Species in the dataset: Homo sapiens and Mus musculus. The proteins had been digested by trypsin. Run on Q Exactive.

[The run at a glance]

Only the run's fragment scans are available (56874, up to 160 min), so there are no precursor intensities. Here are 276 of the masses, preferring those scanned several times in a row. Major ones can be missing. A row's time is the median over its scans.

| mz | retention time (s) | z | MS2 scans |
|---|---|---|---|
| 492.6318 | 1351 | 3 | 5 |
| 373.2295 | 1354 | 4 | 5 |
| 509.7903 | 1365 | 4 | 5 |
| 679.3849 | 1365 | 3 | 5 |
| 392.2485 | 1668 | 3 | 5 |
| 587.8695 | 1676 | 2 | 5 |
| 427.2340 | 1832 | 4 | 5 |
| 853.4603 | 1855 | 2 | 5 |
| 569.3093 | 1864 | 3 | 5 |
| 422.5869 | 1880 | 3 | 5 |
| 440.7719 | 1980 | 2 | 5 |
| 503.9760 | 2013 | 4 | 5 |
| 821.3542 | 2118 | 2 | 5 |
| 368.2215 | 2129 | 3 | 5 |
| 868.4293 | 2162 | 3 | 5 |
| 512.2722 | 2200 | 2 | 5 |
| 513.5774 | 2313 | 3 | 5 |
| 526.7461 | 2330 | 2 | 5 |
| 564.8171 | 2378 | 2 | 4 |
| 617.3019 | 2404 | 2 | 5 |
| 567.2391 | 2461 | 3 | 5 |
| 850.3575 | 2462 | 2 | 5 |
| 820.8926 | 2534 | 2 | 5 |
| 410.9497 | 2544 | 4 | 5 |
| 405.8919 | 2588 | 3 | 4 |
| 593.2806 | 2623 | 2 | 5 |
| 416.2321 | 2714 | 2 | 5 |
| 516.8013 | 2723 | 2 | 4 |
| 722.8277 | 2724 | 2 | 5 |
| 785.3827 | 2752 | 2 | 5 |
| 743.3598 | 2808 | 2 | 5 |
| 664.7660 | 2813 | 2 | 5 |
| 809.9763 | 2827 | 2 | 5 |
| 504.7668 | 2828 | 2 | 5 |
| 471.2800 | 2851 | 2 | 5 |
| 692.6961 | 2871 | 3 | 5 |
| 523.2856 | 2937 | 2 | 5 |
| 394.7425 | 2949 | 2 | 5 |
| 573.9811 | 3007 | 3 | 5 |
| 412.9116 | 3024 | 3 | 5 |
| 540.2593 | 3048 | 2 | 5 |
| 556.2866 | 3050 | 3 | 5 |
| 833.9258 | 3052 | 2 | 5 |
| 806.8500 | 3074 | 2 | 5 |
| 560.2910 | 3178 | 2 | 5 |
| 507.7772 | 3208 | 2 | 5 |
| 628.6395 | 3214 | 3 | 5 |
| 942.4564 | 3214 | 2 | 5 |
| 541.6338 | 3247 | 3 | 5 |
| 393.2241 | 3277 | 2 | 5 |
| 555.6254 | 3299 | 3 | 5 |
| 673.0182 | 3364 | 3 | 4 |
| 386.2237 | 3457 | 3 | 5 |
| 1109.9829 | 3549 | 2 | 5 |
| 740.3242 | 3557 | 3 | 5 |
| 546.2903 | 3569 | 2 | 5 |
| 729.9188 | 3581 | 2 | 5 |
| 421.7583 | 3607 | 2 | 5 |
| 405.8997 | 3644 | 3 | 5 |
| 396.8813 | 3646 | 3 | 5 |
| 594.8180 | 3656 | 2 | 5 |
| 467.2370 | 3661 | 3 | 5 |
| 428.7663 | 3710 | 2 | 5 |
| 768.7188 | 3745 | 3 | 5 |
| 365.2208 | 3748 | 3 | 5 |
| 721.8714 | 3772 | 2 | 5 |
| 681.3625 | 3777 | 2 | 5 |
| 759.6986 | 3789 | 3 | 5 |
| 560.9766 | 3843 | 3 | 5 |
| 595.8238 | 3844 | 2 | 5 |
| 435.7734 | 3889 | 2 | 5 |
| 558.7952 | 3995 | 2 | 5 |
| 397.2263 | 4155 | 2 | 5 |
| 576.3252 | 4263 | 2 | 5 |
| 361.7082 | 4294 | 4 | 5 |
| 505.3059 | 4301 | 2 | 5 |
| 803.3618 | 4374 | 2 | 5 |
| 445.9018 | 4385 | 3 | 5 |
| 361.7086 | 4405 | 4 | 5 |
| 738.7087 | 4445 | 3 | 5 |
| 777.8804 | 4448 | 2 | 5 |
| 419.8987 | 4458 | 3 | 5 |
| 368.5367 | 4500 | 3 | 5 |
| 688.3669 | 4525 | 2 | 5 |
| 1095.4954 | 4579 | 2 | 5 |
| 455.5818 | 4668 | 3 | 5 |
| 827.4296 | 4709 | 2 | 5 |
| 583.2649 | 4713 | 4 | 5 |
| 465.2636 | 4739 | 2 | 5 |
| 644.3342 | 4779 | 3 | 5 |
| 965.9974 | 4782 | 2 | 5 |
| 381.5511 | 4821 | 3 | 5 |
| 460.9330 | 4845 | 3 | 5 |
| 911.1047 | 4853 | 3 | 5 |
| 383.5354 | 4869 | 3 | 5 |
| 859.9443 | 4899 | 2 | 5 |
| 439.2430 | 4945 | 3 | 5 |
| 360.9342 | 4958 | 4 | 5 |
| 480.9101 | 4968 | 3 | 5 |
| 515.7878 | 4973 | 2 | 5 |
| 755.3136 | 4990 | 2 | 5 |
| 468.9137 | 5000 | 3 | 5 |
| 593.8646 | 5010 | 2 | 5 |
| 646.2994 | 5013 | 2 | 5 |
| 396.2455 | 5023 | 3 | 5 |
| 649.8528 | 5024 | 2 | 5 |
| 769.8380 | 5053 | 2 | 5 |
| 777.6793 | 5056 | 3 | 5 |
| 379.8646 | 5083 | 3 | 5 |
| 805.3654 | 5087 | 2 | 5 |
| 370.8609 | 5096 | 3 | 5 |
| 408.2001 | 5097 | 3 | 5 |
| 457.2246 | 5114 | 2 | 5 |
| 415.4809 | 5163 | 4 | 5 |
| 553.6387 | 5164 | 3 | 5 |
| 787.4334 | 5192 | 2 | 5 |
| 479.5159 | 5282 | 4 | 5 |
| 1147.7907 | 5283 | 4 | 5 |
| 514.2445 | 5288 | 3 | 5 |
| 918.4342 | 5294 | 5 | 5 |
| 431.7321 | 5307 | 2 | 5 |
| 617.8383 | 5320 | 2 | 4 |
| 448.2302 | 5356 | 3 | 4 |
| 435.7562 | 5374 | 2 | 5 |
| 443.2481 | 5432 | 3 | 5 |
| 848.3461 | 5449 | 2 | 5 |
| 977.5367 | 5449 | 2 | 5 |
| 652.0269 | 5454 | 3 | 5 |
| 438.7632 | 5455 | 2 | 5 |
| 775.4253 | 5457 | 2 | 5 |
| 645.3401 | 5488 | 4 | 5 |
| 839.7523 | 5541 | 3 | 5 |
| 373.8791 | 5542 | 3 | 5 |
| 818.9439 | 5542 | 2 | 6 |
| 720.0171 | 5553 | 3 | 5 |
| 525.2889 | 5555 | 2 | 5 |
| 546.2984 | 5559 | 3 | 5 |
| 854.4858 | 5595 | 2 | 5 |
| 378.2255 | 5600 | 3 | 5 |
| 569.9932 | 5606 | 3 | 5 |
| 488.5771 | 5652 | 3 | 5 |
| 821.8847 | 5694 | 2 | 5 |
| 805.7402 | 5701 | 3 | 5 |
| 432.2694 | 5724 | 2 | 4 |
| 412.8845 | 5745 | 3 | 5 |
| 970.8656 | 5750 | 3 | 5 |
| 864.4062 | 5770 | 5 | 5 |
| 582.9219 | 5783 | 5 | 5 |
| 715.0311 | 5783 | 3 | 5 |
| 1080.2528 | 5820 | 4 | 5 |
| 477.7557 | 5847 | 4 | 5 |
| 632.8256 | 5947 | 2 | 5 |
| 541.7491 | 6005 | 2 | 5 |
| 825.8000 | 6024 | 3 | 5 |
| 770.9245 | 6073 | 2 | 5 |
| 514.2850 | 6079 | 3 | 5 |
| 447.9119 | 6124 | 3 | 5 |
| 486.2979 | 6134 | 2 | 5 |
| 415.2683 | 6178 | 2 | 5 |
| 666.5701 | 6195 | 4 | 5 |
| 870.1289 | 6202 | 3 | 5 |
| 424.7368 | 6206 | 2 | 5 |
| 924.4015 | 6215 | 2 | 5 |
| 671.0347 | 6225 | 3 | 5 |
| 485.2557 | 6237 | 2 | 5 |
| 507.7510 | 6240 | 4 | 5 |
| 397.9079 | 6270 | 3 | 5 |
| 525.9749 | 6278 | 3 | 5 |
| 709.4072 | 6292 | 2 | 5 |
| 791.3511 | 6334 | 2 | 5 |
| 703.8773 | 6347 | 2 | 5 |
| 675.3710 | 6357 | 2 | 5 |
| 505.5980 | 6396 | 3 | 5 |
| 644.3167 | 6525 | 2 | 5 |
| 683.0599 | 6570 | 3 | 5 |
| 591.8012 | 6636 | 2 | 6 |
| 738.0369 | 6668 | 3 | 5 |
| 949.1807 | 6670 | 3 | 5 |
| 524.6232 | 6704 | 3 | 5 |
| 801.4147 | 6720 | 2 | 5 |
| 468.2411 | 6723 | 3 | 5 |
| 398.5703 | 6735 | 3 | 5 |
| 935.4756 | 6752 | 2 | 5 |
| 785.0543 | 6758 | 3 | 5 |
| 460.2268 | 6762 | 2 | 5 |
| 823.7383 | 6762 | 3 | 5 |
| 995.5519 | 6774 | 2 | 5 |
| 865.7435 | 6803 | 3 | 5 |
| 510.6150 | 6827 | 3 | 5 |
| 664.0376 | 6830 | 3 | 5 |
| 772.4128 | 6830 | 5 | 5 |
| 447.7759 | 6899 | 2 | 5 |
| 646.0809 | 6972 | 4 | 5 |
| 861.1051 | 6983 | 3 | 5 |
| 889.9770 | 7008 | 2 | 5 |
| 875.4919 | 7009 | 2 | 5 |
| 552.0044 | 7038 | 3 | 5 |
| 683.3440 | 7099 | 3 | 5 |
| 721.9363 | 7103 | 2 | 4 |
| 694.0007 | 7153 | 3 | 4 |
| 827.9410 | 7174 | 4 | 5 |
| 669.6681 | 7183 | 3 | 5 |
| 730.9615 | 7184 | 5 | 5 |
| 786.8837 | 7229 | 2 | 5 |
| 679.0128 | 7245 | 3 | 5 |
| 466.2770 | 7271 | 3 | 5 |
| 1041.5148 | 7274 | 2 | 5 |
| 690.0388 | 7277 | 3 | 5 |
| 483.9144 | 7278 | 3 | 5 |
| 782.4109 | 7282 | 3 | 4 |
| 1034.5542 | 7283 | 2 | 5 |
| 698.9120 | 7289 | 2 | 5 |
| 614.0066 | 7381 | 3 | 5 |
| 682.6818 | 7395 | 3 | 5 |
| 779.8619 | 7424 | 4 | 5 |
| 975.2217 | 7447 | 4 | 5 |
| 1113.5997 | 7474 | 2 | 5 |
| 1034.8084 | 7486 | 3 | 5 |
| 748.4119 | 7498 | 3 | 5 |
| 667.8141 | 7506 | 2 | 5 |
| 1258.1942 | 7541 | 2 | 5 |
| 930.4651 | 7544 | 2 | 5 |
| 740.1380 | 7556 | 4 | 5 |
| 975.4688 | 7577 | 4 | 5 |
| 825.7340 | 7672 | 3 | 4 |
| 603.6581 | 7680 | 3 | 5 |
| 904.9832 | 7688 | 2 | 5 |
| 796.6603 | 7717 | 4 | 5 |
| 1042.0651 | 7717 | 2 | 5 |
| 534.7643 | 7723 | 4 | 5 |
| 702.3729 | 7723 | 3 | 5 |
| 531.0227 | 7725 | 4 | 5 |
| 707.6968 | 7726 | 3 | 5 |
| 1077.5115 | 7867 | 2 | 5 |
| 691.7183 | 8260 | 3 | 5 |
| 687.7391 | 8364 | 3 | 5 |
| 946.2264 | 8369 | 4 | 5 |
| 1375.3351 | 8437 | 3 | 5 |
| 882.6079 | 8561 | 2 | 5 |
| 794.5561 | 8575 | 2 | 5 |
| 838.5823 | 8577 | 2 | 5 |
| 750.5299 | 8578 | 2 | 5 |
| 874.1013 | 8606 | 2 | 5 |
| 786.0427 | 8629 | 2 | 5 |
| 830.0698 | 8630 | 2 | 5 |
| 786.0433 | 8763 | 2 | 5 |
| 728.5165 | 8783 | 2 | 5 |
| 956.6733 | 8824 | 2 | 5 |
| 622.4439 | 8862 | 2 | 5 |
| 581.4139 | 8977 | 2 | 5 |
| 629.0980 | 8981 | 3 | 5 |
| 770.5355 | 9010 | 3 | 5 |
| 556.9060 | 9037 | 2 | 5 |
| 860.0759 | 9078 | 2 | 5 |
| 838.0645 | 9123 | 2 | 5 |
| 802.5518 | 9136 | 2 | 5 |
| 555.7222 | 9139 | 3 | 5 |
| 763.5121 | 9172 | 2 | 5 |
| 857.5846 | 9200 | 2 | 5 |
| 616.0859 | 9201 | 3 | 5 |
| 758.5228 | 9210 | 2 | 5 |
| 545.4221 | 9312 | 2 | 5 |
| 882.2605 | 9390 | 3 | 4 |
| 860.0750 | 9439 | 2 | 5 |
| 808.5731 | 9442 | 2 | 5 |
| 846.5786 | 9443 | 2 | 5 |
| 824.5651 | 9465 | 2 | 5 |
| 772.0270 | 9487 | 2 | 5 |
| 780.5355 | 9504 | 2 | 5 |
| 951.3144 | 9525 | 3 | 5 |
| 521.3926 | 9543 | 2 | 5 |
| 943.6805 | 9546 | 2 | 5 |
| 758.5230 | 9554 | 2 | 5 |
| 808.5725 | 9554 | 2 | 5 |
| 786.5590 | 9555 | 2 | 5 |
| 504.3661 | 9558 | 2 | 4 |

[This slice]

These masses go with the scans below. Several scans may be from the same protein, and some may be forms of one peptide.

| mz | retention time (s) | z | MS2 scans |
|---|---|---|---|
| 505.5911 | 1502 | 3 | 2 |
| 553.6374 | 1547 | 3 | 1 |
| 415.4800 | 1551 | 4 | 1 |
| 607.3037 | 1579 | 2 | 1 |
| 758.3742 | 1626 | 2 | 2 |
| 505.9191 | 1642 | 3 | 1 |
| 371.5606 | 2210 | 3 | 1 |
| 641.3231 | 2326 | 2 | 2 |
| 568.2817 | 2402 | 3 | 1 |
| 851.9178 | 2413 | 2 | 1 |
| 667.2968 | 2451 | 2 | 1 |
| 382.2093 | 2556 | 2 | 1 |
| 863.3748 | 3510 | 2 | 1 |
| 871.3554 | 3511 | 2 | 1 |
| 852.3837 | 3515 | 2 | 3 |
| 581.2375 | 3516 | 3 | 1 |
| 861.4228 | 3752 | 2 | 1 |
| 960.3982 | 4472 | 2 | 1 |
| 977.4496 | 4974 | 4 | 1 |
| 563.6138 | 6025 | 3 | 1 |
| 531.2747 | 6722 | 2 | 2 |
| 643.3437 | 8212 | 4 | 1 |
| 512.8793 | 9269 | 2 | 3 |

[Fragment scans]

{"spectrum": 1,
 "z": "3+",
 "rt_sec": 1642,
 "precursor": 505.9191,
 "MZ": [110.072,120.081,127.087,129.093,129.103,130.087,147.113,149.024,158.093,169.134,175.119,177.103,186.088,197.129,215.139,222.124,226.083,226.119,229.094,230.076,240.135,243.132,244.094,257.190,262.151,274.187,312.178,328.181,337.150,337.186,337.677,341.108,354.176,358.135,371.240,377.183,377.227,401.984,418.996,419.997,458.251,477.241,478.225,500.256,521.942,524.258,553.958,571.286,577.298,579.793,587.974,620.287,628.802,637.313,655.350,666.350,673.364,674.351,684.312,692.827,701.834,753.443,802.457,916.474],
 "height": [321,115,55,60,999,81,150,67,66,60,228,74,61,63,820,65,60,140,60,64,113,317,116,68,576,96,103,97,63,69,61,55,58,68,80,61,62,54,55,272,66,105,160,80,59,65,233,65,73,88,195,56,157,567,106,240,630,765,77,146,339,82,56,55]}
Labelled peaks:
175.119,y1 +R
262.151,y2 +S
377.183,y3 +N(deam)
478.225,y4 +T
577.298,y5 +V
674.351,y6 +P
337.677,y6^2
802.457,y7 +K
916.474,y8 +N
637.313,y11^2 +NNE
701.834,y12^2 +E
243.132,b2 +LE
158.093,y1-NH3
571.286,y10-H2O^2
628.802,y11-NH3^2
692.827,y12-H2O^2
215.139,a2
169.134,int PV-CO
197.129,int PV
226.083,int EN-H2O
229.094,int NN
244.094,int EN
358.135,int ENN
Shortlist:
* LENNENKPVTN(deam)SR (0.90)
Source protein: YTH domain-containing family protein 2 (YTHDF2, Q9Y5A9)

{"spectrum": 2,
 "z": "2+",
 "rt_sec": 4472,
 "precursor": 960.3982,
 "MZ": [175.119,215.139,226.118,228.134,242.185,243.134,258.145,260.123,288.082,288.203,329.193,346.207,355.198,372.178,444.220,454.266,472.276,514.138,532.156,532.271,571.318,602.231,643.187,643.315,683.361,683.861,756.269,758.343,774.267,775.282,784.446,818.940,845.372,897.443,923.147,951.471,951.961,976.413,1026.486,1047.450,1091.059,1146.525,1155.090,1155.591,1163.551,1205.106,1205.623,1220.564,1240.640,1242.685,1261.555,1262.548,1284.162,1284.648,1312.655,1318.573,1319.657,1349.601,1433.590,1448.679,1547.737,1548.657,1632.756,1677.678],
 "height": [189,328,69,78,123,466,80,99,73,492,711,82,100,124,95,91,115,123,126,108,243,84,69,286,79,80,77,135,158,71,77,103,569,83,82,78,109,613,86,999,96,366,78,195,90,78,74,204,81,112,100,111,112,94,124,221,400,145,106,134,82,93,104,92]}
Labelled peaks:
175.119,y1 +R
329.193,y3 +GP
444.220,y4 +D
643.315,y6 +AQ
758.343,y7 +D
845.372,y8 +S
976.413,y9 +M
1047.450,y10 +A
1146.525,y11 +V
1261.555,y12 +D
1318.573,y13 +G
1433.590,y14 +D
1677.678,y16 +ED
243.134,b2 +LE
372.178,b3 +E
602.231,b5 +DD
756.269,b7-H2O
215.139,a2
288.082,int DDG
1262.548,y12 iso1
Shortlist:
* LEEDDGDVAMSDAQDGPR (0.99)
Source protein: Nuclear RNA export factor 1 (NXF1, Q9UBU9)
Probable co-eluting peptide: TGTIVVEGHELHDEDIR, charge 2, m/z 960.48; its peaks: b3 260.123, y2 288.203, b5 472.276, y4 532.271, y7 897.443, y8 1026.486, y9 1163.551, y10 1220.564, y11 1349.601, y12 1448.679, y13 1547.737, b15 1632.756

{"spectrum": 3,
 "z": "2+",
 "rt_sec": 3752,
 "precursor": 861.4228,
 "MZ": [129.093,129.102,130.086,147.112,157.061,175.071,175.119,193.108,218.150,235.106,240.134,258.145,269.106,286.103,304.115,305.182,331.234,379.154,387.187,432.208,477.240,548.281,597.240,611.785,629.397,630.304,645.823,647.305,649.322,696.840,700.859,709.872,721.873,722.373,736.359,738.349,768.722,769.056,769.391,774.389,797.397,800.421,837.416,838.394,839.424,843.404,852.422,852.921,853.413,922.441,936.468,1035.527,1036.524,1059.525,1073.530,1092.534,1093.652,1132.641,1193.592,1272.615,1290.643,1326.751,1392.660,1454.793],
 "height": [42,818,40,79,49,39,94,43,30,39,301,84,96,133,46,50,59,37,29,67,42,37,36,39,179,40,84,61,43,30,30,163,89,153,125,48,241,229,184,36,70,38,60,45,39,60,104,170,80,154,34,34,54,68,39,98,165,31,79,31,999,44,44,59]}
Labelled peaks:
175.119,y1 +R
477.240,y4 +SSQ
548.281,y5 +A
649.322,y6 +T
736.359,y7 +S
922.441,y8 +W
1035.527,y9 +L
1092.534,y10 +G
1193.592,y11 +T
1290.643,y12 +P
645.823,y12^2
709.872,y13^2 +K
774.389,y14^2 +E
175.071,b2 +SS
304.115,b3 +E
432.208,b4 +K
630.304,b6 +PT
800.421,b8 +GL
1073.530,b10 +WS
1272.615,y12-H2O
700.859,y13-H2O^2
157.061,b2-H2O
286.103,b3-H2O
852.422,p-H2O^2
852.921,p-NH3^2
240.134,int EK-H2O
258.145,int EK
Shortlist:
* SSEKPTGLWSTASSQR (0.99)
Source protein: LIM domain-containing protein 1 (LIMD1, Q9UGP4)
Probable co-eluting peptide: HMQAELQQQQAVLAK, charge 2, m/z 861.95; its peaks: y1 147.112, y2 218.150, b2 269.106, y3 331.234, b5 597.240, y6 629.397, b12 1392.660, y13 1454.793

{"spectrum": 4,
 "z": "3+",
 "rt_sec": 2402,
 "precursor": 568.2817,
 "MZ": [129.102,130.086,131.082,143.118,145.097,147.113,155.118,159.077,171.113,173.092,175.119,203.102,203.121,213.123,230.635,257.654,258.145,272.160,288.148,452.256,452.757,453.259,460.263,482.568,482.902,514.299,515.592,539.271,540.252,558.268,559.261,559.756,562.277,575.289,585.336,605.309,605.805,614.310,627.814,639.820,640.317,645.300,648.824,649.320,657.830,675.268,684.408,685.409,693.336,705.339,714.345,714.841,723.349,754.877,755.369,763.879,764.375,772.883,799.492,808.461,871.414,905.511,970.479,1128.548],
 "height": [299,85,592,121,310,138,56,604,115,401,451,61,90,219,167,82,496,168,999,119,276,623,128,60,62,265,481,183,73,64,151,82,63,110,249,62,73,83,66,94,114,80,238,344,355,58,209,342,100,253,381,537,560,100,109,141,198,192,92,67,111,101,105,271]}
Labelled peaks:
175.119,y1 +R
460.263,y3 +RE
230.635,y3^2
575.289,y4 +D
288.148,y4^2
614.310,y10^2
657.830,y11^2 +S
723.349,y12^2 +M
482.568,y12^3
772.883,y13^2 +V
515.592,y13^3
539.271,y14^3 +A
159.077,b2 +SA
258.145,b3 +V
1128.548,b11
558.268,y4-NH3
605.309,y10-H2O^2
605.805,y10-NH3^2
648.824,y11-H2O^2
649.320,y11-NH3^2
714.345,y12-H2O^2
714.841,y12-NH3^2
763.879,y13-H2O^2
764.375,y13-NH3^2
131.082,a2
562.277,p-H2O^3
143.118,int AV-CO
171.113,int AV
482.902,y12^3 iso1
Shortlist:
* SAVMSGNRPLDDRER (0.99)
Source protein: Uncharacterized protein C1orf198 (C1orf198, Q9H425) (or a close relative)

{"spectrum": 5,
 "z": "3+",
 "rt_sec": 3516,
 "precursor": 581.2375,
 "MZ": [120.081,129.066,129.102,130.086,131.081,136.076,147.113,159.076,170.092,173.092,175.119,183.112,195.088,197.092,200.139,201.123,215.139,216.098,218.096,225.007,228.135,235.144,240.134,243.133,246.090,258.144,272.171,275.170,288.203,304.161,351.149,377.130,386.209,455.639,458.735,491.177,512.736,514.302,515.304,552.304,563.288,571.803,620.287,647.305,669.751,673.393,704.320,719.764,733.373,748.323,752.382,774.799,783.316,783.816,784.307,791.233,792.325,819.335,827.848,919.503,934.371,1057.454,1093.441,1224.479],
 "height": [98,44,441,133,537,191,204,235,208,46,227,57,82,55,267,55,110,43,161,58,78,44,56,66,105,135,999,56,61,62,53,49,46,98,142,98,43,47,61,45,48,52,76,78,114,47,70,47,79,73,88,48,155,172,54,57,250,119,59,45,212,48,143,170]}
Labelled peaks:
147.113,y1 +K
275.170,y2 +Q
620.287,y5 +TDE
733.373,y6 +L
792.325,y14^2
827.848,y15^2 +A
159.076,b2 +SA
216.098,b3 +G
129.102,y1-H2O
130.086,y1-NH3
258.144,y2-NH3
386.209,y3-H2O
783.316,y14-H2O^2
783.816,y14-NH3^2
819.335,y15-NH3^2
131.081,a2
Shortlist:
* SAGEEEDGPVLTDEQK with a calcium ion in place of two protons (+37.947 Da) (unlocalised) (0.40)
Source protein: ADP-ribosylation factor-like protein 6-interacting protein 4 (ARL6IP4, Q66PJ3), if the peptide is right

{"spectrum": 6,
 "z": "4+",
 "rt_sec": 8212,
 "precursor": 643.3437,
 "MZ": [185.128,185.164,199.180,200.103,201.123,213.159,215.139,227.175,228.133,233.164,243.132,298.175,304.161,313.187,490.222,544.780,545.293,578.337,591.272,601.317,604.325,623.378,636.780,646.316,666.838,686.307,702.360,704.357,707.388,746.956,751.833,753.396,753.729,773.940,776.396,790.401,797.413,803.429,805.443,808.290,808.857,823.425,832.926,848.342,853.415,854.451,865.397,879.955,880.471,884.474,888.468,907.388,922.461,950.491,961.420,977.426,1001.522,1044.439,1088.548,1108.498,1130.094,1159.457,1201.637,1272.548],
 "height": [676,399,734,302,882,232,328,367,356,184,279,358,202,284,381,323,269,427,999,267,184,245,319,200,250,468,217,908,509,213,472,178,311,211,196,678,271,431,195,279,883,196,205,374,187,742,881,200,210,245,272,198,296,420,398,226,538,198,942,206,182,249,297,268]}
Labelled peaks:
578.337,y4
707.388,y5 +E
854.451,y6 +F
1001.522,y7 +F
1088.548,y8 +S
544.780,y8^2
1201.637,y9 +L
601.317,y9^2
666.838,y10^2 +M
702.360,y11^2 +A
823.425,y13^2 +EL
879.955,y14^2 +L
753.396,y19^3
185.128,b2 +LA
313.187,b3 +Q
753.729,y19^3 iso1
Shortlist:
* LAQAGNEKLELAMLSFFEQFRK (0.99)
Source protein: Exportin-7 (XPO7, Q9UIA9)

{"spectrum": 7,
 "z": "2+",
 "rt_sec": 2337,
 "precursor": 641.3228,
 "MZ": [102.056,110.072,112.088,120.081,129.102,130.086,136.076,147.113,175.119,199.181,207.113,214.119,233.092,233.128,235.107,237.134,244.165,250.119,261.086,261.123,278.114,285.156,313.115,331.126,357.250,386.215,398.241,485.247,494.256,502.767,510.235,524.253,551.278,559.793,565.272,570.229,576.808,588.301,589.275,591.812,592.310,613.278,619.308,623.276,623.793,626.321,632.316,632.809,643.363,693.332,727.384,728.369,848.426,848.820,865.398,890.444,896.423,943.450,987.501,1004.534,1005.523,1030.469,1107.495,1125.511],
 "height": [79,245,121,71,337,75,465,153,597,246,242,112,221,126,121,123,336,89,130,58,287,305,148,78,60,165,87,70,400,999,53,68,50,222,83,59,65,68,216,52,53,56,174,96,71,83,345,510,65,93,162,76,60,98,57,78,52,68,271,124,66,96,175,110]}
Labelled peaks:
175.119,y1 +R
386.215,y3 +PN
643.363,y5 +TR
1004.534,y8 +PYT
502.767,y8^2
559.793,y9^2 +N
278.114,b2 +YN
896.423,b7
727.384,y6-NH3
890.444,y7-NH3
987.501,y8-NH3
494.256,y8-NH3^2
551.278,y9-NH3^2
261.086,b2-NH3
250.119,a2
632.316,p-H2O^2
632.809,p-NH3^2
233.128,int PY-CO
261.123,int PY
112.088,Imm-R-NH3
136.076,Imm-Y
Shortlist:
* YNPYTTRPNR (0.65)
Source protein: Nuclear RNA export factor 1 (NXF1, Q9UBU9), if the peptide is right

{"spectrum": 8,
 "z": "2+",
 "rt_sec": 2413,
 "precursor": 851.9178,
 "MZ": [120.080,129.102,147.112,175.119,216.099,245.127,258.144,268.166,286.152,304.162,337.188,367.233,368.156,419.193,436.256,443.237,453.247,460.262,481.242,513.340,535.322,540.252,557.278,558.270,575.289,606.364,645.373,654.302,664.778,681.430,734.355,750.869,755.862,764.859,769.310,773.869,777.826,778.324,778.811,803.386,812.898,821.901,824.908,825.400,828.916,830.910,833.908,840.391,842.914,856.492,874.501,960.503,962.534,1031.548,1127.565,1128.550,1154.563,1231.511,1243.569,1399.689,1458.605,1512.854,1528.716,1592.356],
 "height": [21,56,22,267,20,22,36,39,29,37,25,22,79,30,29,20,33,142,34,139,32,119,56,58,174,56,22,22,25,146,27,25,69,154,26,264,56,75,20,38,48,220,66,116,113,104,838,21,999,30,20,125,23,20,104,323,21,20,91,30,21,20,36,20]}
The same neutral mass as scan 4, in a different charge state and at about the same time. Shared peaks include scan 4's b3, b11, y1, y3 and y4.
Labelled peaks:
175.119,y1 +R
304.162,y2 +E
460.262,y3 +R
575.289,y4 +D
258.144,b3 +SAV
803.386,b8
1128.550,b11 +PLD
1243.569,b12 +D
1399.689,b13 +R
1528.716,b14 +E
764.859,b14^2
286.152,y2-H2O
443.237,y3-NH3
557.278,y4-H2O
558.270,y4-NH3
755.862,b14-H2O^2
842.914,p-H2O^2
Shortlist:
* SAVMSGNRPLDDRER (0.90)
Source protein: Uncharacterized protein C1orf198 (C1orf198, Q9H425) (or a close relative)

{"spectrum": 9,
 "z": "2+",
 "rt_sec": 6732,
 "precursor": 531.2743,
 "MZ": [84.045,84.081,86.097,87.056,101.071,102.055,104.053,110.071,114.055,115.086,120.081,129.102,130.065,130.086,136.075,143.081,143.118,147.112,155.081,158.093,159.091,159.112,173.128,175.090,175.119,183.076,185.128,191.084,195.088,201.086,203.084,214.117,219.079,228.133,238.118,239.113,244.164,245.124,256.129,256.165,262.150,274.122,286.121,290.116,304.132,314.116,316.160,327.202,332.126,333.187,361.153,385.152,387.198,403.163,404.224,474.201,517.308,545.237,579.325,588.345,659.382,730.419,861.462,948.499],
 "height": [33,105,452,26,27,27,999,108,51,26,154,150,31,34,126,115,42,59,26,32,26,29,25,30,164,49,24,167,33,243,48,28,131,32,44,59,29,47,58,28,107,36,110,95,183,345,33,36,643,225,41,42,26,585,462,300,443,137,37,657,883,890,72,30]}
Labelled peaks:
175.119,y1 +R
262.150,y2 +S
333.187,y3 +A
404.224,y4 +A
517.308,y5 +I
588.345,y6 +A
659.382,y7 +A
730.419,y8 +A
861.462,y9 +M
948.499,y10 +S
114.055,b1 +(ac)-A
201.086,b2 +S
332.126,b3 +M
403.163,b4 +A
474.201,b5 +A
545.237,b6 +A
158.093,y1-NH3
245.124,y2-NH3
316.160,y3-NH3
387.198,y4-NH3
183.076,b2-H2O
314.116,b3-H2O
385.152,b4-H2O
304.132,a3
115.086,int AA-CO
143.081,int AA
175.090,int MA-CO
185.128,int AI
191.084,int SM-CO
203.084,int MA
214.117,int AAA
219.079,int SM
256.165,int AAI
274.122,int MAA
290.116,int SMA
327.202,int AAAI
361.153,int SMAA
86.097,Imm-L/I
104.053,Imm-M
Shortlist:
* (ac)-ASMAAAIAASR (0.99)
Source protein: Uncharacterized protein C1orf198 (C1orf198, Q9H425) (or a close relative)

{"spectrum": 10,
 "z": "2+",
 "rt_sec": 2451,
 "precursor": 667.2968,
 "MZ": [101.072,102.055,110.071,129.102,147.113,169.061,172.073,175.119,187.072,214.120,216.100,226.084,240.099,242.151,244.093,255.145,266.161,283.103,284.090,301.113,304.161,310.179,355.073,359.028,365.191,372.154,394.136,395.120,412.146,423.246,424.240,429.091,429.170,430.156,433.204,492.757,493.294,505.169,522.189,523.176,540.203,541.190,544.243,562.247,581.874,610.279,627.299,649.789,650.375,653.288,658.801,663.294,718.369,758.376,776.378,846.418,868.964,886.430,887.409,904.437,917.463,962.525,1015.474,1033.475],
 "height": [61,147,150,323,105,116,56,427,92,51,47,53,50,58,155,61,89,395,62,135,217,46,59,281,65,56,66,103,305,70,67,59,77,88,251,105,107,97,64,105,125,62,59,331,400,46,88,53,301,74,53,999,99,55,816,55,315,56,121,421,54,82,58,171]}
Labelled peaks:
175.119,y1 +R
304.161,y2 +E
433.204,y3 +E
562.247,y4 +E
663.294,y5 +T
776.378,y6 +L
904.437,y7 +Q
1033.475,y8 +E
187.072,b2 +EG
301.113,b3 +N
430.156,b4 +E
886.430,y7-H2O
887.409,y7-NH3
1015.474,y8-H2O
169.061,b2-H2O
283.103,b3-H2O
284.090,b3-NH3
412.146,b4-H2O
540.203,b5-H2O
541.190,b5-NH3
653.288,b6-H2O
102.055,a1
172.073,int GN
216.100,int NE-CO
226.084,int NE-H2O
242.151,int QL
244.093,int NE
372.154,int NEQ
429.170,int GNEQ
101.072,Imm-Q
Shortlist:
* EGNEQLTEEER (0.99)
Source protein: ATPase family gene 2 protein homolog A (AFG2A, Q8NB90)

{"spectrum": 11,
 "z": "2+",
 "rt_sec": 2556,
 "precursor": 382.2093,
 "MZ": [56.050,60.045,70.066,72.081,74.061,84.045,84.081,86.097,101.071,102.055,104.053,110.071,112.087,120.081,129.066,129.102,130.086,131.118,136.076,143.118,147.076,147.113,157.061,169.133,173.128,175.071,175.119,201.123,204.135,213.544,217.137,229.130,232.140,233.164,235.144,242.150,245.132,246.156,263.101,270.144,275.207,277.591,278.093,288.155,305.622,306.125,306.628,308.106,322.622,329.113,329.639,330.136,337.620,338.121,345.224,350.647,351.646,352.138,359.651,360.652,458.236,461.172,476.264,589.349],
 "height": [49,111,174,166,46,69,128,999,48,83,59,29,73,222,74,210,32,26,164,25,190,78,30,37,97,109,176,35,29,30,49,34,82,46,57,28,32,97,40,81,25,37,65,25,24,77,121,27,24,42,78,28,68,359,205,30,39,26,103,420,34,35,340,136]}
Labelled peaks:
175.119,y1 +R
246.156,y2 +A
345.224,y3 +V
476.264,y4 +M
589.349,y5 +L
175.071,b2 +SS
288.155,b3 +L
229.130,y2-NH3
157.061,b2-H2O
270.144,b3-H2O
60.045,a1
147.076,a2
173.128,int SL-CO
201.123,int SL
217.137,int LM-CO
245.132,int LM
72.081,Imm-V
86.097,Imm-L/I
104.053,Imm-M
112.087,Imm-R-NH3
Shortlist:
* SSLMVAR (0.99)
Source protein: A-kinase anchor protein 8-like (AKAP8L, Q9ULX6)

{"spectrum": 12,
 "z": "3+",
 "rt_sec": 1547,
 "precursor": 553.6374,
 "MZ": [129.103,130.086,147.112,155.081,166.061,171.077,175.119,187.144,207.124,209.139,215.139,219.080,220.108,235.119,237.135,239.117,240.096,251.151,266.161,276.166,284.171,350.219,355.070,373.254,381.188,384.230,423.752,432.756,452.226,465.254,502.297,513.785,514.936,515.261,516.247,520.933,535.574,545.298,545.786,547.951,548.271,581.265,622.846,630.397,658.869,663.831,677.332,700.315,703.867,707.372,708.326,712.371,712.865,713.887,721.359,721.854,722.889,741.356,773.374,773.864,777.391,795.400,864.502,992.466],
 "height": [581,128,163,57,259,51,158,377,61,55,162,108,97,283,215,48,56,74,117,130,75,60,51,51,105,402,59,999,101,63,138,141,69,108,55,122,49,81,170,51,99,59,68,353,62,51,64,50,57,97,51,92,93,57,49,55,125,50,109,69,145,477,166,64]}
Labelled peaks:
175.119,y1 +R
373.254,y3 +VV
502.297,y4 +E
630.397,y5 +K
384.230,y6^2 +H
864.502,y7 +P
432.756,y7^2
622.846,y10^2 +HKD
722.889,y12^2 +EA
215.139,b2 +TL
795.400,b7
515.261,b9^2 +PH
423.752,y7-H2O^2
713.887,y12-H2O^2
777.391,b7-H2O
187.144,a2
207.124,int PH-CO
235.119,int PH
266.161,int HK
381.188,int HKD
452.226,int AHKD
Shortlist:
* TLEAHKDPHKEVVR (0.99)
Source protein: Isoform 3 of CLIP-associating protein 2 (CLASP2, O75122-3) (or a close relative)

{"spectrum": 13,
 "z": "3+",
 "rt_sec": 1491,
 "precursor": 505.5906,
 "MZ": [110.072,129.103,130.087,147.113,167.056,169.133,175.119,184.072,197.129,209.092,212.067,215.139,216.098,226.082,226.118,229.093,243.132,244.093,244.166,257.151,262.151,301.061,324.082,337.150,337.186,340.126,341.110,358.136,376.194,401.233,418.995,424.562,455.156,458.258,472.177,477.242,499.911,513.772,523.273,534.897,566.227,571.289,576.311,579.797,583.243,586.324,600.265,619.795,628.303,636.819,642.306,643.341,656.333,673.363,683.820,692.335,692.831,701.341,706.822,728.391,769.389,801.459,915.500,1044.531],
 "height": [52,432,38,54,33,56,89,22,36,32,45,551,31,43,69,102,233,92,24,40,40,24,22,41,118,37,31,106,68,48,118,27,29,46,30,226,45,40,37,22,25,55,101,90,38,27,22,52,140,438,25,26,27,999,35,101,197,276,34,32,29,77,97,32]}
Against scan 1, the neutral mass is about 0.99 Da lighter. Recurring here: scan 1's b2, y1 and y2. Moved by the same mass, divided by the ion's charge: scan 1's y3 to 376.194, y4 to 477.242, y5 to 576.311, y6 to 673.363, y6^2 to 337.186.
Labelled peaks:
175.119,y1 +R
262.151,y2 +S
376.194,y3 +N
477.242,y4 +T
576.311,y5 +V
673.363,y6 +P
337.186,y6^2
801.459,y7 +K
401.233,y7^2
915.500,y8 +N
458.258,y8^2
579.797,y10^2 +NE
636.819,y11^2 +N
701.341,y12^2 +E
243.132,b2 +LE
600.265,b5 +NNE
656.333,y6-NH3
513.772,y9-H2O^2
571.289,y10-NH3^2
628.303,y11-NH3^2
692.335,y12-H2O^2
692.831,y12-NH3^2
215.139,a2
499.911,p-NH3^3
169.133,int PV-CO
197.129,int PV
216.098,int TN
226.082,int EN-H2O
229.093,int NN
244.093,int EN
340.126,int ENN-H2O
358.136,int ENN
472.177,int NNEN
Shortlist:
* LENNENKPVTNSR (0.99)
Source protein: YTH domain-containing family protein 2 (YTHDF2, Q9Y5A9)

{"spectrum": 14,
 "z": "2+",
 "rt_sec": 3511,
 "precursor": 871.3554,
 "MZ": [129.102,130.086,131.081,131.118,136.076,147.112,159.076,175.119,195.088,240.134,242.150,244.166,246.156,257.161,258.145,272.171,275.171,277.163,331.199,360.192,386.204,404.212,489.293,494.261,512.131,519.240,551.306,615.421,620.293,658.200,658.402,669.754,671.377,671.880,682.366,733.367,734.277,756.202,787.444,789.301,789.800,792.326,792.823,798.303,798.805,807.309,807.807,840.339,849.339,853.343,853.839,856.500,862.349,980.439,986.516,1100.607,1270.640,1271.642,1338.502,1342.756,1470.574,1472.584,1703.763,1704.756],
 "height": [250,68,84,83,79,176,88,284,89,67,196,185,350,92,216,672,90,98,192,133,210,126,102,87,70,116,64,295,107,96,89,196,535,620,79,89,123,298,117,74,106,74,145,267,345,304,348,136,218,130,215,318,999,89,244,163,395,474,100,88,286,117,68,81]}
Labelled peaks:
147.112,y1 +K
275.171,y2 +Q
404.212,y3 +E
519.240,y4 +D
620.293,y5 +T
733.367,y6 +L
986.516,y9 +GPV
792.326,y14^2
159.076,b2 +SA
512.131,b5 +GEE(ca)
756.202,b7 +ED
1338.502,b13
129.102,y1-H2O
130.086,y1-NH3
257.161,y2-H2O
258.145,y2-NH3
386.204,y3-H2O
131.081,a2
862.349,p-H2O^2
Shortlist:
* SAGEEEDGPVLTDEQK with a calcium ion in place of two protons (+37.947 Da); the site is not settled (0.90)
Source protein: ADP-ribosylation factor-like protein 6-interacting protein 4 (ARL6IP4, Q66PJ3)

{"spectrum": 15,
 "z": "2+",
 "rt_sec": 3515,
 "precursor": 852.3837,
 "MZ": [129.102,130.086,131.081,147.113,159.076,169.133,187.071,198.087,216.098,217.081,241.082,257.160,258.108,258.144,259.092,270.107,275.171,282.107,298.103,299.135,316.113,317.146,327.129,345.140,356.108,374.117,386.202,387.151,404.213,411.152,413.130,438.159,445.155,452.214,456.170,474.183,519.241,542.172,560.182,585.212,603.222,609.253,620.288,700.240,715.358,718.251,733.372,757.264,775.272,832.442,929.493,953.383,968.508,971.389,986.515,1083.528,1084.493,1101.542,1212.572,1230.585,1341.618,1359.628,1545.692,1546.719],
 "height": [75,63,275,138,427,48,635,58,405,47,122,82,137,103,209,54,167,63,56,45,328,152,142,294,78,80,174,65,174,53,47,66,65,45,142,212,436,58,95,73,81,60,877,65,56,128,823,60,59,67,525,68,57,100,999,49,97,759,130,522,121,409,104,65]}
Compared with scan 14, the neutral mass is about 37.94 Da lighter. Recurring here: that scan's b2, y1, y2, y3, y4, y5, y6 and y9. Moved by the same mass: scan 14's b5 to 474.183, b7 to 718.251.
Labelled peaks:
147.113,y1 +K
275.171,y2 +Q
404.213,y3 +E
519.241,y4 +D
620.288,y5 +T
733.372,y6 +L
832.442,y7 +V
929.493,y8 +P
986.515,y9 +G
1101.542,y10 +D
1230.585,y11 +E
1359.628,y12 +E
1545.692,y14 +GE
159.076,b2 +SA
216.098,b3 +G
345.140,b4 +E
474.183,b5 +E
603.222,b6 +E
718.251,b7 +D
775.272,b8 +G
971.389,b10 +PV
129.102,y1-H2O
130.086,y1-NH3
257.160,y2-H2O
258.144,y2-NH3
386.202,y3-H2O
715.358,y6-H2O
968.508,y9-H2O
1083.528,y10-H2O
1212.572,y11-H2O
1341.618,y12-H2O
198.087,b3-H2O
327.129,b4-H2O
456.170,b5-H2O
585.212,b6-H2O
700.240,b7-H2O
757.264,b8-H2O
953.383,b10-H2O
131.081,a2
317.146,a4
187.071,int GE
217.081,int TD
241.082,int EE-H2O
258.108,int EQ
259.092,int EE
270.107,int DGP
298.103,int GEE-H2O
316.113,int GEE
356.108,int EED-H2O
374.117,int EED
387.151,int AGEE
445.155,int GEEE
Shortlist:
* SAGEEEDGPVLTDEQK (0.99)
Source protein: ADP-ribosylation factor-like protein 6-interacting protein 4 (ARL6IP4, Q66PJ3)

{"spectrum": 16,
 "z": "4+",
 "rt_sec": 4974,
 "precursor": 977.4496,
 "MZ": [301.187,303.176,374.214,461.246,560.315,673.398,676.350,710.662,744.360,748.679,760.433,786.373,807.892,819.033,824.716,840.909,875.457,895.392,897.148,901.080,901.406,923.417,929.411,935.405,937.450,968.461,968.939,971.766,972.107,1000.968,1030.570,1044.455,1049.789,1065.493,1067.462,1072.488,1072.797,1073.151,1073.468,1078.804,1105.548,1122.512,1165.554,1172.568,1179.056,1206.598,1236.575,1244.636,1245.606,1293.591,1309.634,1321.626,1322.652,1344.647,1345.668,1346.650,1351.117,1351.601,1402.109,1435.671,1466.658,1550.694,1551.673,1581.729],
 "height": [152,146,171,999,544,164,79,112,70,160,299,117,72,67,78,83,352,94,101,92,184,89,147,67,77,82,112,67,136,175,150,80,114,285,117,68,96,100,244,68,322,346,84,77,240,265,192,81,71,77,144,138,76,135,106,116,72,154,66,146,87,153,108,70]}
Labelled peaks:
303.176,y2 +QR
374.214,y3 +A
461.246,y4 +S
560.315,y5 +V
673.398,y6 +L
760.433,y7 +S
875.457,y8 +D
1105.548,y10 +ET
1206.598,y11 +T
1321.626,y12 +D
1435.671,y13 +N
1550.694,y14 +D
744.360,b8
1172.568,b12
1309.634,b13 +H
807.892,b16^2 +PHA
1000.968,b21^2
1065.493,b22^2 +E
710.662,b22^3
1122.512,b23^2 +N
748.679,b23^3
1179.056,b24^2 +L
786.373,b24^3
1236.575,b25^2 +D
824.716,b25^3
1293.591,b26^2 +N
1351.117,b27^2 +D
901.080,b27^3
1049.789,b31^3
1078.804,b32^3 +S
901.406,b27^3 iso1
Shortlist:
* TGGIGDSRPPSFHPHAGGGSQENLDNDTETDSLVSAQR (0.99)
Source protein: Segment polarity protein dishevelled homolog DVL-3 (DVL3, Q92997)

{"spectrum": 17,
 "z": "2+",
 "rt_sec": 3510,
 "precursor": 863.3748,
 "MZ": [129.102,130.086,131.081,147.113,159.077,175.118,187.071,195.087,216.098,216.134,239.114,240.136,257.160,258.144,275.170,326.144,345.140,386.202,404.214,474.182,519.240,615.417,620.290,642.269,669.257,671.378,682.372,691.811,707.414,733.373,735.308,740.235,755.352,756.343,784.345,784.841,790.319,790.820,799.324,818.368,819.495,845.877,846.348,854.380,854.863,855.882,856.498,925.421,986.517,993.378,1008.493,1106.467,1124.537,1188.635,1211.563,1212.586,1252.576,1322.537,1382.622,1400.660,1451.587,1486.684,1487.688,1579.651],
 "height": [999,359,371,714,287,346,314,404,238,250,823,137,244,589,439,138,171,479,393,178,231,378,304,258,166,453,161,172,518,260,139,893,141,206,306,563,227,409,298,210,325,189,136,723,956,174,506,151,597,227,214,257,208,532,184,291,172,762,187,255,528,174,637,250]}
Against scan 15, the neutral mass is about 21.98 Da heavier. The peaks in common include scan 15's b5, y1, y2, y3, y4, y5, y6 and y9. Shifted by that mass: scan 15's b7 to 740.235, b10 to 993.378, y11 to 1252.576.
Labelled peaks:
147.113,y1 +K
275.170,y2 +Q
404.214,y3 +E
519.240,y4 +D
620.290,y5 +T
733.373,y6 +L
986.517,y9 +GPV
1252.576,y11 +E(na)D
784.345,y14^2 +GEE
159.077,b2 +SA
216.098,b3 +G
345.140,b4 +E
474.182,b5 +E
740.235,b7 +E(na)D
993.378,b10 +GPV
1106.467,b11 +L
1322.537,b13 +TD
1451.587,b14 +E
1579.651,b15 +Q
129.102,y1-H2O
130.086,y1-NH3
257.160,y2-H2O
258.144,y2-NH3
386.202,y3-H2O
131.081,a2
854.863,p-NH3^2
187.071,int GE
784.841,y14^2 iso1
Shortlist:
* SAGEEEDGPVLTDEQK plus a sodium ion in place of a proton (+21.982 Da), site not determined (0.90)
Source protein: ADP-ribosylation factor-like protein 6-interacting protein 4 (ARL6IP4, Q66PJ3)

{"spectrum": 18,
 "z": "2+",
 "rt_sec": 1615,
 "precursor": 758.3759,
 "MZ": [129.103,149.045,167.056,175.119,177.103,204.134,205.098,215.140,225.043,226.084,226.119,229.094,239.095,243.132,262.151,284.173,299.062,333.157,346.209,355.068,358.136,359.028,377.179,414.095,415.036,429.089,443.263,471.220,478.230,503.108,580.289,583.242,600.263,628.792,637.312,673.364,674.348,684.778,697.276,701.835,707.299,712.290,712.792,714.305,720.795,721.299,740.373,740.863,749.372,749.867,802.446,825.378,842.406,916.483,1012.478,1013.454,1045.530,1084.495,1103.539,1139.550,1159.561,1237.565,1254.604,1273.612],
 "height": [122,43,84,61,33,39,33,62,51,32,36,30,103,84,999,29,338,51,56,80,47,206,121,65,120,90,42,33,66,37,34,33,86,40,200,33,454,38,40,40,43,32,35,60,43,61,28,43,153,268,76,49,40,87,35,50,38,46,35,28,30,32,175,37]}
Same neutral mass as scan 1, at another charge and at about the same time. Shared peaks include that scan's y2, y3, y4, y6, y7, y8, y11^2 and y12^2.
Labelled peaks:
175.119,y1 +R
262.151,y2 +S
377.179,y3 +N(deam)
478.230,y4 +T
674.348,y6 +PV
802.446,y7 +K
916.483,y8 +N
1045.530,y9 +E
1159.561,y10 +N
580.289,y10^2
1273.612,y11 +N
637.312,y11^2
701.835,y12^2 +E
243.132,b2 +LE
471.220,b4 +NN
600.263,b5 +E
714.305,b6 +N
842.406,b7 +K
1254.604,b11
628.792,y11-NH3^2
583.242,b5-NH3
697.276,b6-NH3
825.378,b7-NH3
1237.565,b11-NH3
215.140,a2
749.372,p-H2O^2
749.867,p-NH3^2
229.094,int NN
358.136,int ENN
Shortlist:
* LENNENKPVTN(deam)SR (0.99)
Source protein: YTH domain-containing family protein 2 (YTHDF2, Q9Y5A9)

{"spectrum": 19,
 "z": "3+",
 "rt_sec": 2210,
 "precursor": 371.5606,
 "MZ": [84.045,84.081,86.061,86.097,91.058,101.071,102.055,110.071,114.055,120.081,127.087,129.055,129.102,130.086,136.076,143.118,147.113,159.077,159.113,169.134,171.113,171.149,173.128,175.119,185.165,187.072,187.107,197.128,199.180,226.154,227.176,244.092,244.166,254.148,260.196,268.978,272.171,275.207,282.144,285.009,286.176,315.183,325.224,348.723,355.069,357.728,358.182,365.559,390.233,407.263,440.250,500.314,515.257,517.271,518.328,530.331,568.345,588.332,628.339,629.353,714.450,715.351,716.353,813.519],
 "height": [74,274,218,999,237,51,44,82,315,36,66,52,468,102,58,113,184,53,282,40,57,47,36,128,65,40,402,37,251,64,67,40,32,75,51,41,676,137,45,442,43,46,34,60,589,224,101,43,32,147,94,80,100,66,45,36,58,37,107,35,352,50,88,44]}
Labelled peaks:
147.113,y1 +K
275.207,y2 +K
390.233,y3 +D
518.328,y4 +K
714.450,y6 +PV
357.728,y6^2
813.519,y7 +V
407.263,y7^2
500.314,y9^2 +SV
114.055,b1 +(ac)-A
129.102,y1-H2O
130.086,y1-NH3
187.107,y3-NH3^2
348.723,y6-H2O^2
282.144,b3-H2O
86.061,a1
365.559,p-H2O^3
286.176,int SVV
325.224,int PVK
440.250,int PVKD
568.345,int PVKDK
84.081,Imm-K-NH3
Shortlist:
* (ac)-ASVVPVKDKK (0.99)
Source protein: Isoform 2 of ATP synthase F(0) complex subunit f, mitochondrial (ATP5MF, P56134-2)

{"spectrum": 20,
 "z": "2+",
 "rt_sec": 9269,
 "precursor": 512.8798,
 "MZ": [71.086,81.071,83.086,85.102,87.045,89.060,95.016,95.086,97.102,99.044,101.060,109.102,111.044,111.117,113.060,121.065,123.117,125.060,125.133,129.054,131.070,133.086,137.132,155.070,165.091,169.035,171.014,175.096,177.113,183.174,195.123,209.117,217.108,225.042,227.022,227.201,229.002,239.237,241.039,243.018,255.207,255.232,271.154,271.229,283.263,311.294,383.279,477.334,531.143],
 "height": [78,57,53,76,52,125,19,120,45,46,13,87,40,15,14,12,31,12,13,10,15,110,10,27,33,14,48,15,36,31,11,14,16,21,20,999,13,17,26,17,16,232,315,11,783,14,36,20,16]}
Labelled peaks: no ion series assigned
Shortlist: not identified

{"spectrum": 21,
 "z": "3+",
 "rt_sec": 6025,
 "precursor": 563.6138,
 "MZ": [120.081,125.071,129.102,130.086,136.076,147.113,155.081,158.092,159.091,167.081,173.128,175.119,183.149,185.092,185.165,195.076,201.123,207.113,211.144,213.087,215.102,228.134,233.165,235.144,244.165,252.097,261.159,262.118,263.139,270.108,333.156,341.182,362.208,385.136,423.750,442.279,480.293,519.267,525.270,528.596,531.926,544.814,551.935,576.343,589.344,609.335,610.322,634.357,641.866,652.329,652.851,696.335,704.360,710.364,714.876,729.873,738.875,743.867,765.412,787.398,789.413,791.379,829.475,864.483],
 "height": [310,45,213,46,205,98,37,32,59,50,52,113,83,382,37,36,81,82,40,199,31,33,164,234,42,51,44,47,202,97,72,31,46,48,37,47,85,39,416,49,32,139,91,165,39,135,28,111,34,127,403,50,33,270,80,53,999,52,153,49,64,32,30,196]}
Labelled peaks:
175.119,y1 +R
442.279,y4 +PGL
589.344,y5 +F
423.750,y7^2 +TR
480.293,y8^2 +L
544.814,y9^2 +E
609.335,y10^2 +E
652.851,y11^2 +S
710.364,y12^2 +D
738.875,y13^2 +G
787.398,y14^2 +P
525.270,y14^3
213.087,b2 +DP
270.108,b3 +G
385.136,b4 +D
158.092,y1-NH3
829.475,y7-NH3
729.873,y13-H2O^2
195.076,b2-H2O
252.097,b3-H2O
185.092,a2
155.081,int PG
120.081,Imm-F
Shortlist:
* DPGDSEELTRFPGLR (0.99)
Source protein: Uncharacterized protein C1orf198 (C1orf198, Q9H425)

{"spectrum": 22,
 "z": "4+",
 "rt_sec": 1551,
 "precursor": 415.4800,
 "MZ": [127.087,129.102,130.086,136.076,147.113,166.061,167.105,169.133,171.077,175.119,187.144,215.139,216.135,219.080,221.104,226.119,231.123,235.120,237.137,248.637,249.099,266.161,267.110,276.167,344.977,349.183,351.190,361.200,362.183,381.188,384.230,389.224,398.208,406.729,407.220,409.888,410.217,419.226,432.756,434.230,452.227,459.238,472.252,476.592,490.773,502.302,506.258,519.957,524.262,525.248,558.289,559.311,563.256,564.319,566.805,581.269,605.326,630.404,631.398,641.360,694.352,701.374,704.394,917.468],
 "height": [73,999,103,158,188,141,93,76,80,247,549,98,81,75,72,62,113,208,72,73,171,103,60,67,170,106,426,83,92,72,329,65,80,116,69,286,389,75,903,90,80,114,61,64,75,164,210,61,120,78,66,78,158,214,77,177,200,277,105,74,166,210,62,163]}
Same neutral mass as scan 12, at another charge and at about the same time. Shared peaks include scan 12's b2, y1, y4, y5, y6^2 and y7^2.
Labelled peaks:
175.119,y1 +R
502.302,y4 +EVV
630.404,y5 +K
384.230,y6^2 +H
432.756,y7^2 +P
519.957,y13^3
215.139,b2 +TL
398.208,b7^2
506.258,b9-H2O^2
187.144,a2
381.188,int HKD
452.227,int AHKD
Shortlist:
* TLEAHKDPHKEVVR (0.99)
Source protein: Isoform 3 of CLIP-associating protein 2 (CLASP2, O75122-3) (or a close relative)
Probable co-eluting peptide: LSKPSQVSSGQK, charge 3, m/z 415.90; its peaks: y1 147.113, y4 419.226, y6 605.326, b6 641.360, y9 917.468

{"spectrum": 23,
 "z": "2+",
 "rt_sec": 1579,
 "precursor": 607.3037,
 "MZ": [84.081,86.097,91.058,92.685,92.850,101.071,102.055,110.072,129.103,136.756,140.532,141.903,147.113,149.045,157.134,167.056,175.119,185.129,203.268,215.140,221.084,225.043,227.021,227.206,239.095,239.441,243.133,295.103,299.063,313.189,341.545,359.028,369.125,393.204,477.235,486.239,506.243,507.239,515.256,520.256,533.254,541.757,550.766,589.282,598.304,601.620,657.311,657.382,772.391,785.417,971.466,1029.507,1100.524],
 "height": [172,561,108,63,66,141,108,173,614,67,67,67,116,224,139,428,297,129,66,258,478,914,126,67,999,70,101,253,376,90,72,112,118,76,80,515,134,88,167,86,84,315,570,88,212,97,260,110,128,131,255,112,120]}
Labelled peaks:
175.119,y1 +R
520.256,y4 +DMV
657.311,y5 +H
785.417,y6 +K
393.204,y6^2
971.466,y8 +GE
486.239,y8^2
1100.524,y9 +E
550.766,y9^2
243.133,b2 +IE
477.235,y8-H2O^2
541.757,y9-H2O^2
215.140,a2
598.304,p-H2O^2
84.081,Imm-K-NH3
86.097,Imm-L/I
102.055,Imm-E
110.072,Imm-H
Shortlist:
* IEGEKHDMVR (0.99)
Source protein: Beta-catenin-like protein 1 (CTNNBL1, Q8WYA6)

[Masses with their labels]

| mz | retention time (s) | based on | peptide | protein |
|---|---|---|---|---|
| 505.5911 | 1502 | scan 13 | LENNENKPVTNSR | YTHDF2 |
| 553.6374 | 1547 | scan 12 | TLEAHKDPHKEVVR | CLASP2 (or a close relative) |
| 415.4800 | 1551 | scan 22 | TLEAHKDPHKEVVR | CLASP2 (or a close relative) |
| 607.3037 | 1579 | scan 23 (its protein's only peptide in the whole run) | IEGEKHDMVR | CTNNBL1 (rests on one peptide) |
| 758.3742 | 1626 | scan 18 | LENNENKPVTN(deam)SR | YTHDF2 |
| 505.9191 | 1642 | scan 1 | LENNENKPVTN(deam)SR | YTHDF2 |
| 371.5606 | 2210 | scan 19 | (ac)-ASVVPVKDKK | ATP5MF |
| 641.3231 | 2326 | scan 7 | YNPYTTRPNR (uncertain) | NXF1, if the peptide is right |
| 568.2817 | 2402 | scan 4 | SAVMSGNRPLDDRER | C1orf198 (or a close relative) |
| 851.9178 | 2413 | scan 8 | SAVMSGNRPLDDRER | C1orf198 (or a close relative) |
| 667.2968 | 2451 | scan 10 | EGNEQLTEEER | AFG2A |
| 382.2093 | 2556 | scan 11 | SSLMVAR | AKAP8L |
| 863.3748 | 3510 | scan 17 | SAGEEEDGPVLTDEQK plus a sodium ion in place of a proton (+21.982 Da), site not determined | ARL6IP4 |
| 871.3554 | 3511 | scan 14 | SAGEEEDGPVLTDEQK and a calcium ion in place of two protons (+37.947 Da), position not fixed by the fragments | ARL6IP4 |
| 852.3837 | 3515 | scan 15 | SAGEEEDGPVLTDEQK | ARL6IP4 |
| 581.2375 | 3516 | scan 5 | SAGEEEDGPVLTDEQK with a calcium ion in place of two protons (+37.947 Da); the site is not settled (only a guess) | ARL6IP4, if the peptide is right |
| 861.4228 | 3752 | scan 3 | SSEKPTGLWSTASSQR | LIMD1 |
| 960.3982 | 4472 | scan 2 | LEEDDGDVAMSDAQDGPR | NXF1 |
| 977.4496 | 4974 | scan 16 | TGGIGDSRPPSFHPHAGGGSQENLDNDTETDSLVSAQR | DVL3 |
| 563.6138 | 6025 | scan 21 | DPGDSEELTRFPGLR | C1orf198 |
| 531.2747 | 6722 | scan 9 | (ac)-ASMAAAIAASR | C1orf198 (or a close relative) |
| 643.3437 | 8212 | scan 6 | LAQAGNEKLELAMLSFFEQFRK | XPO7 |
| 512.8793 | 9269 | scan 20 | unlabelled | - |

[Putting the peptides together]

- Scans 4, 8, 9 and 21: 3 peptides of Uncharacterized protein C1orf198 (C1orf198, Q9H425). These scans cover residues 2-27 and 84-98 of its 327 residues. 2 of the peptides could also come from a close relative.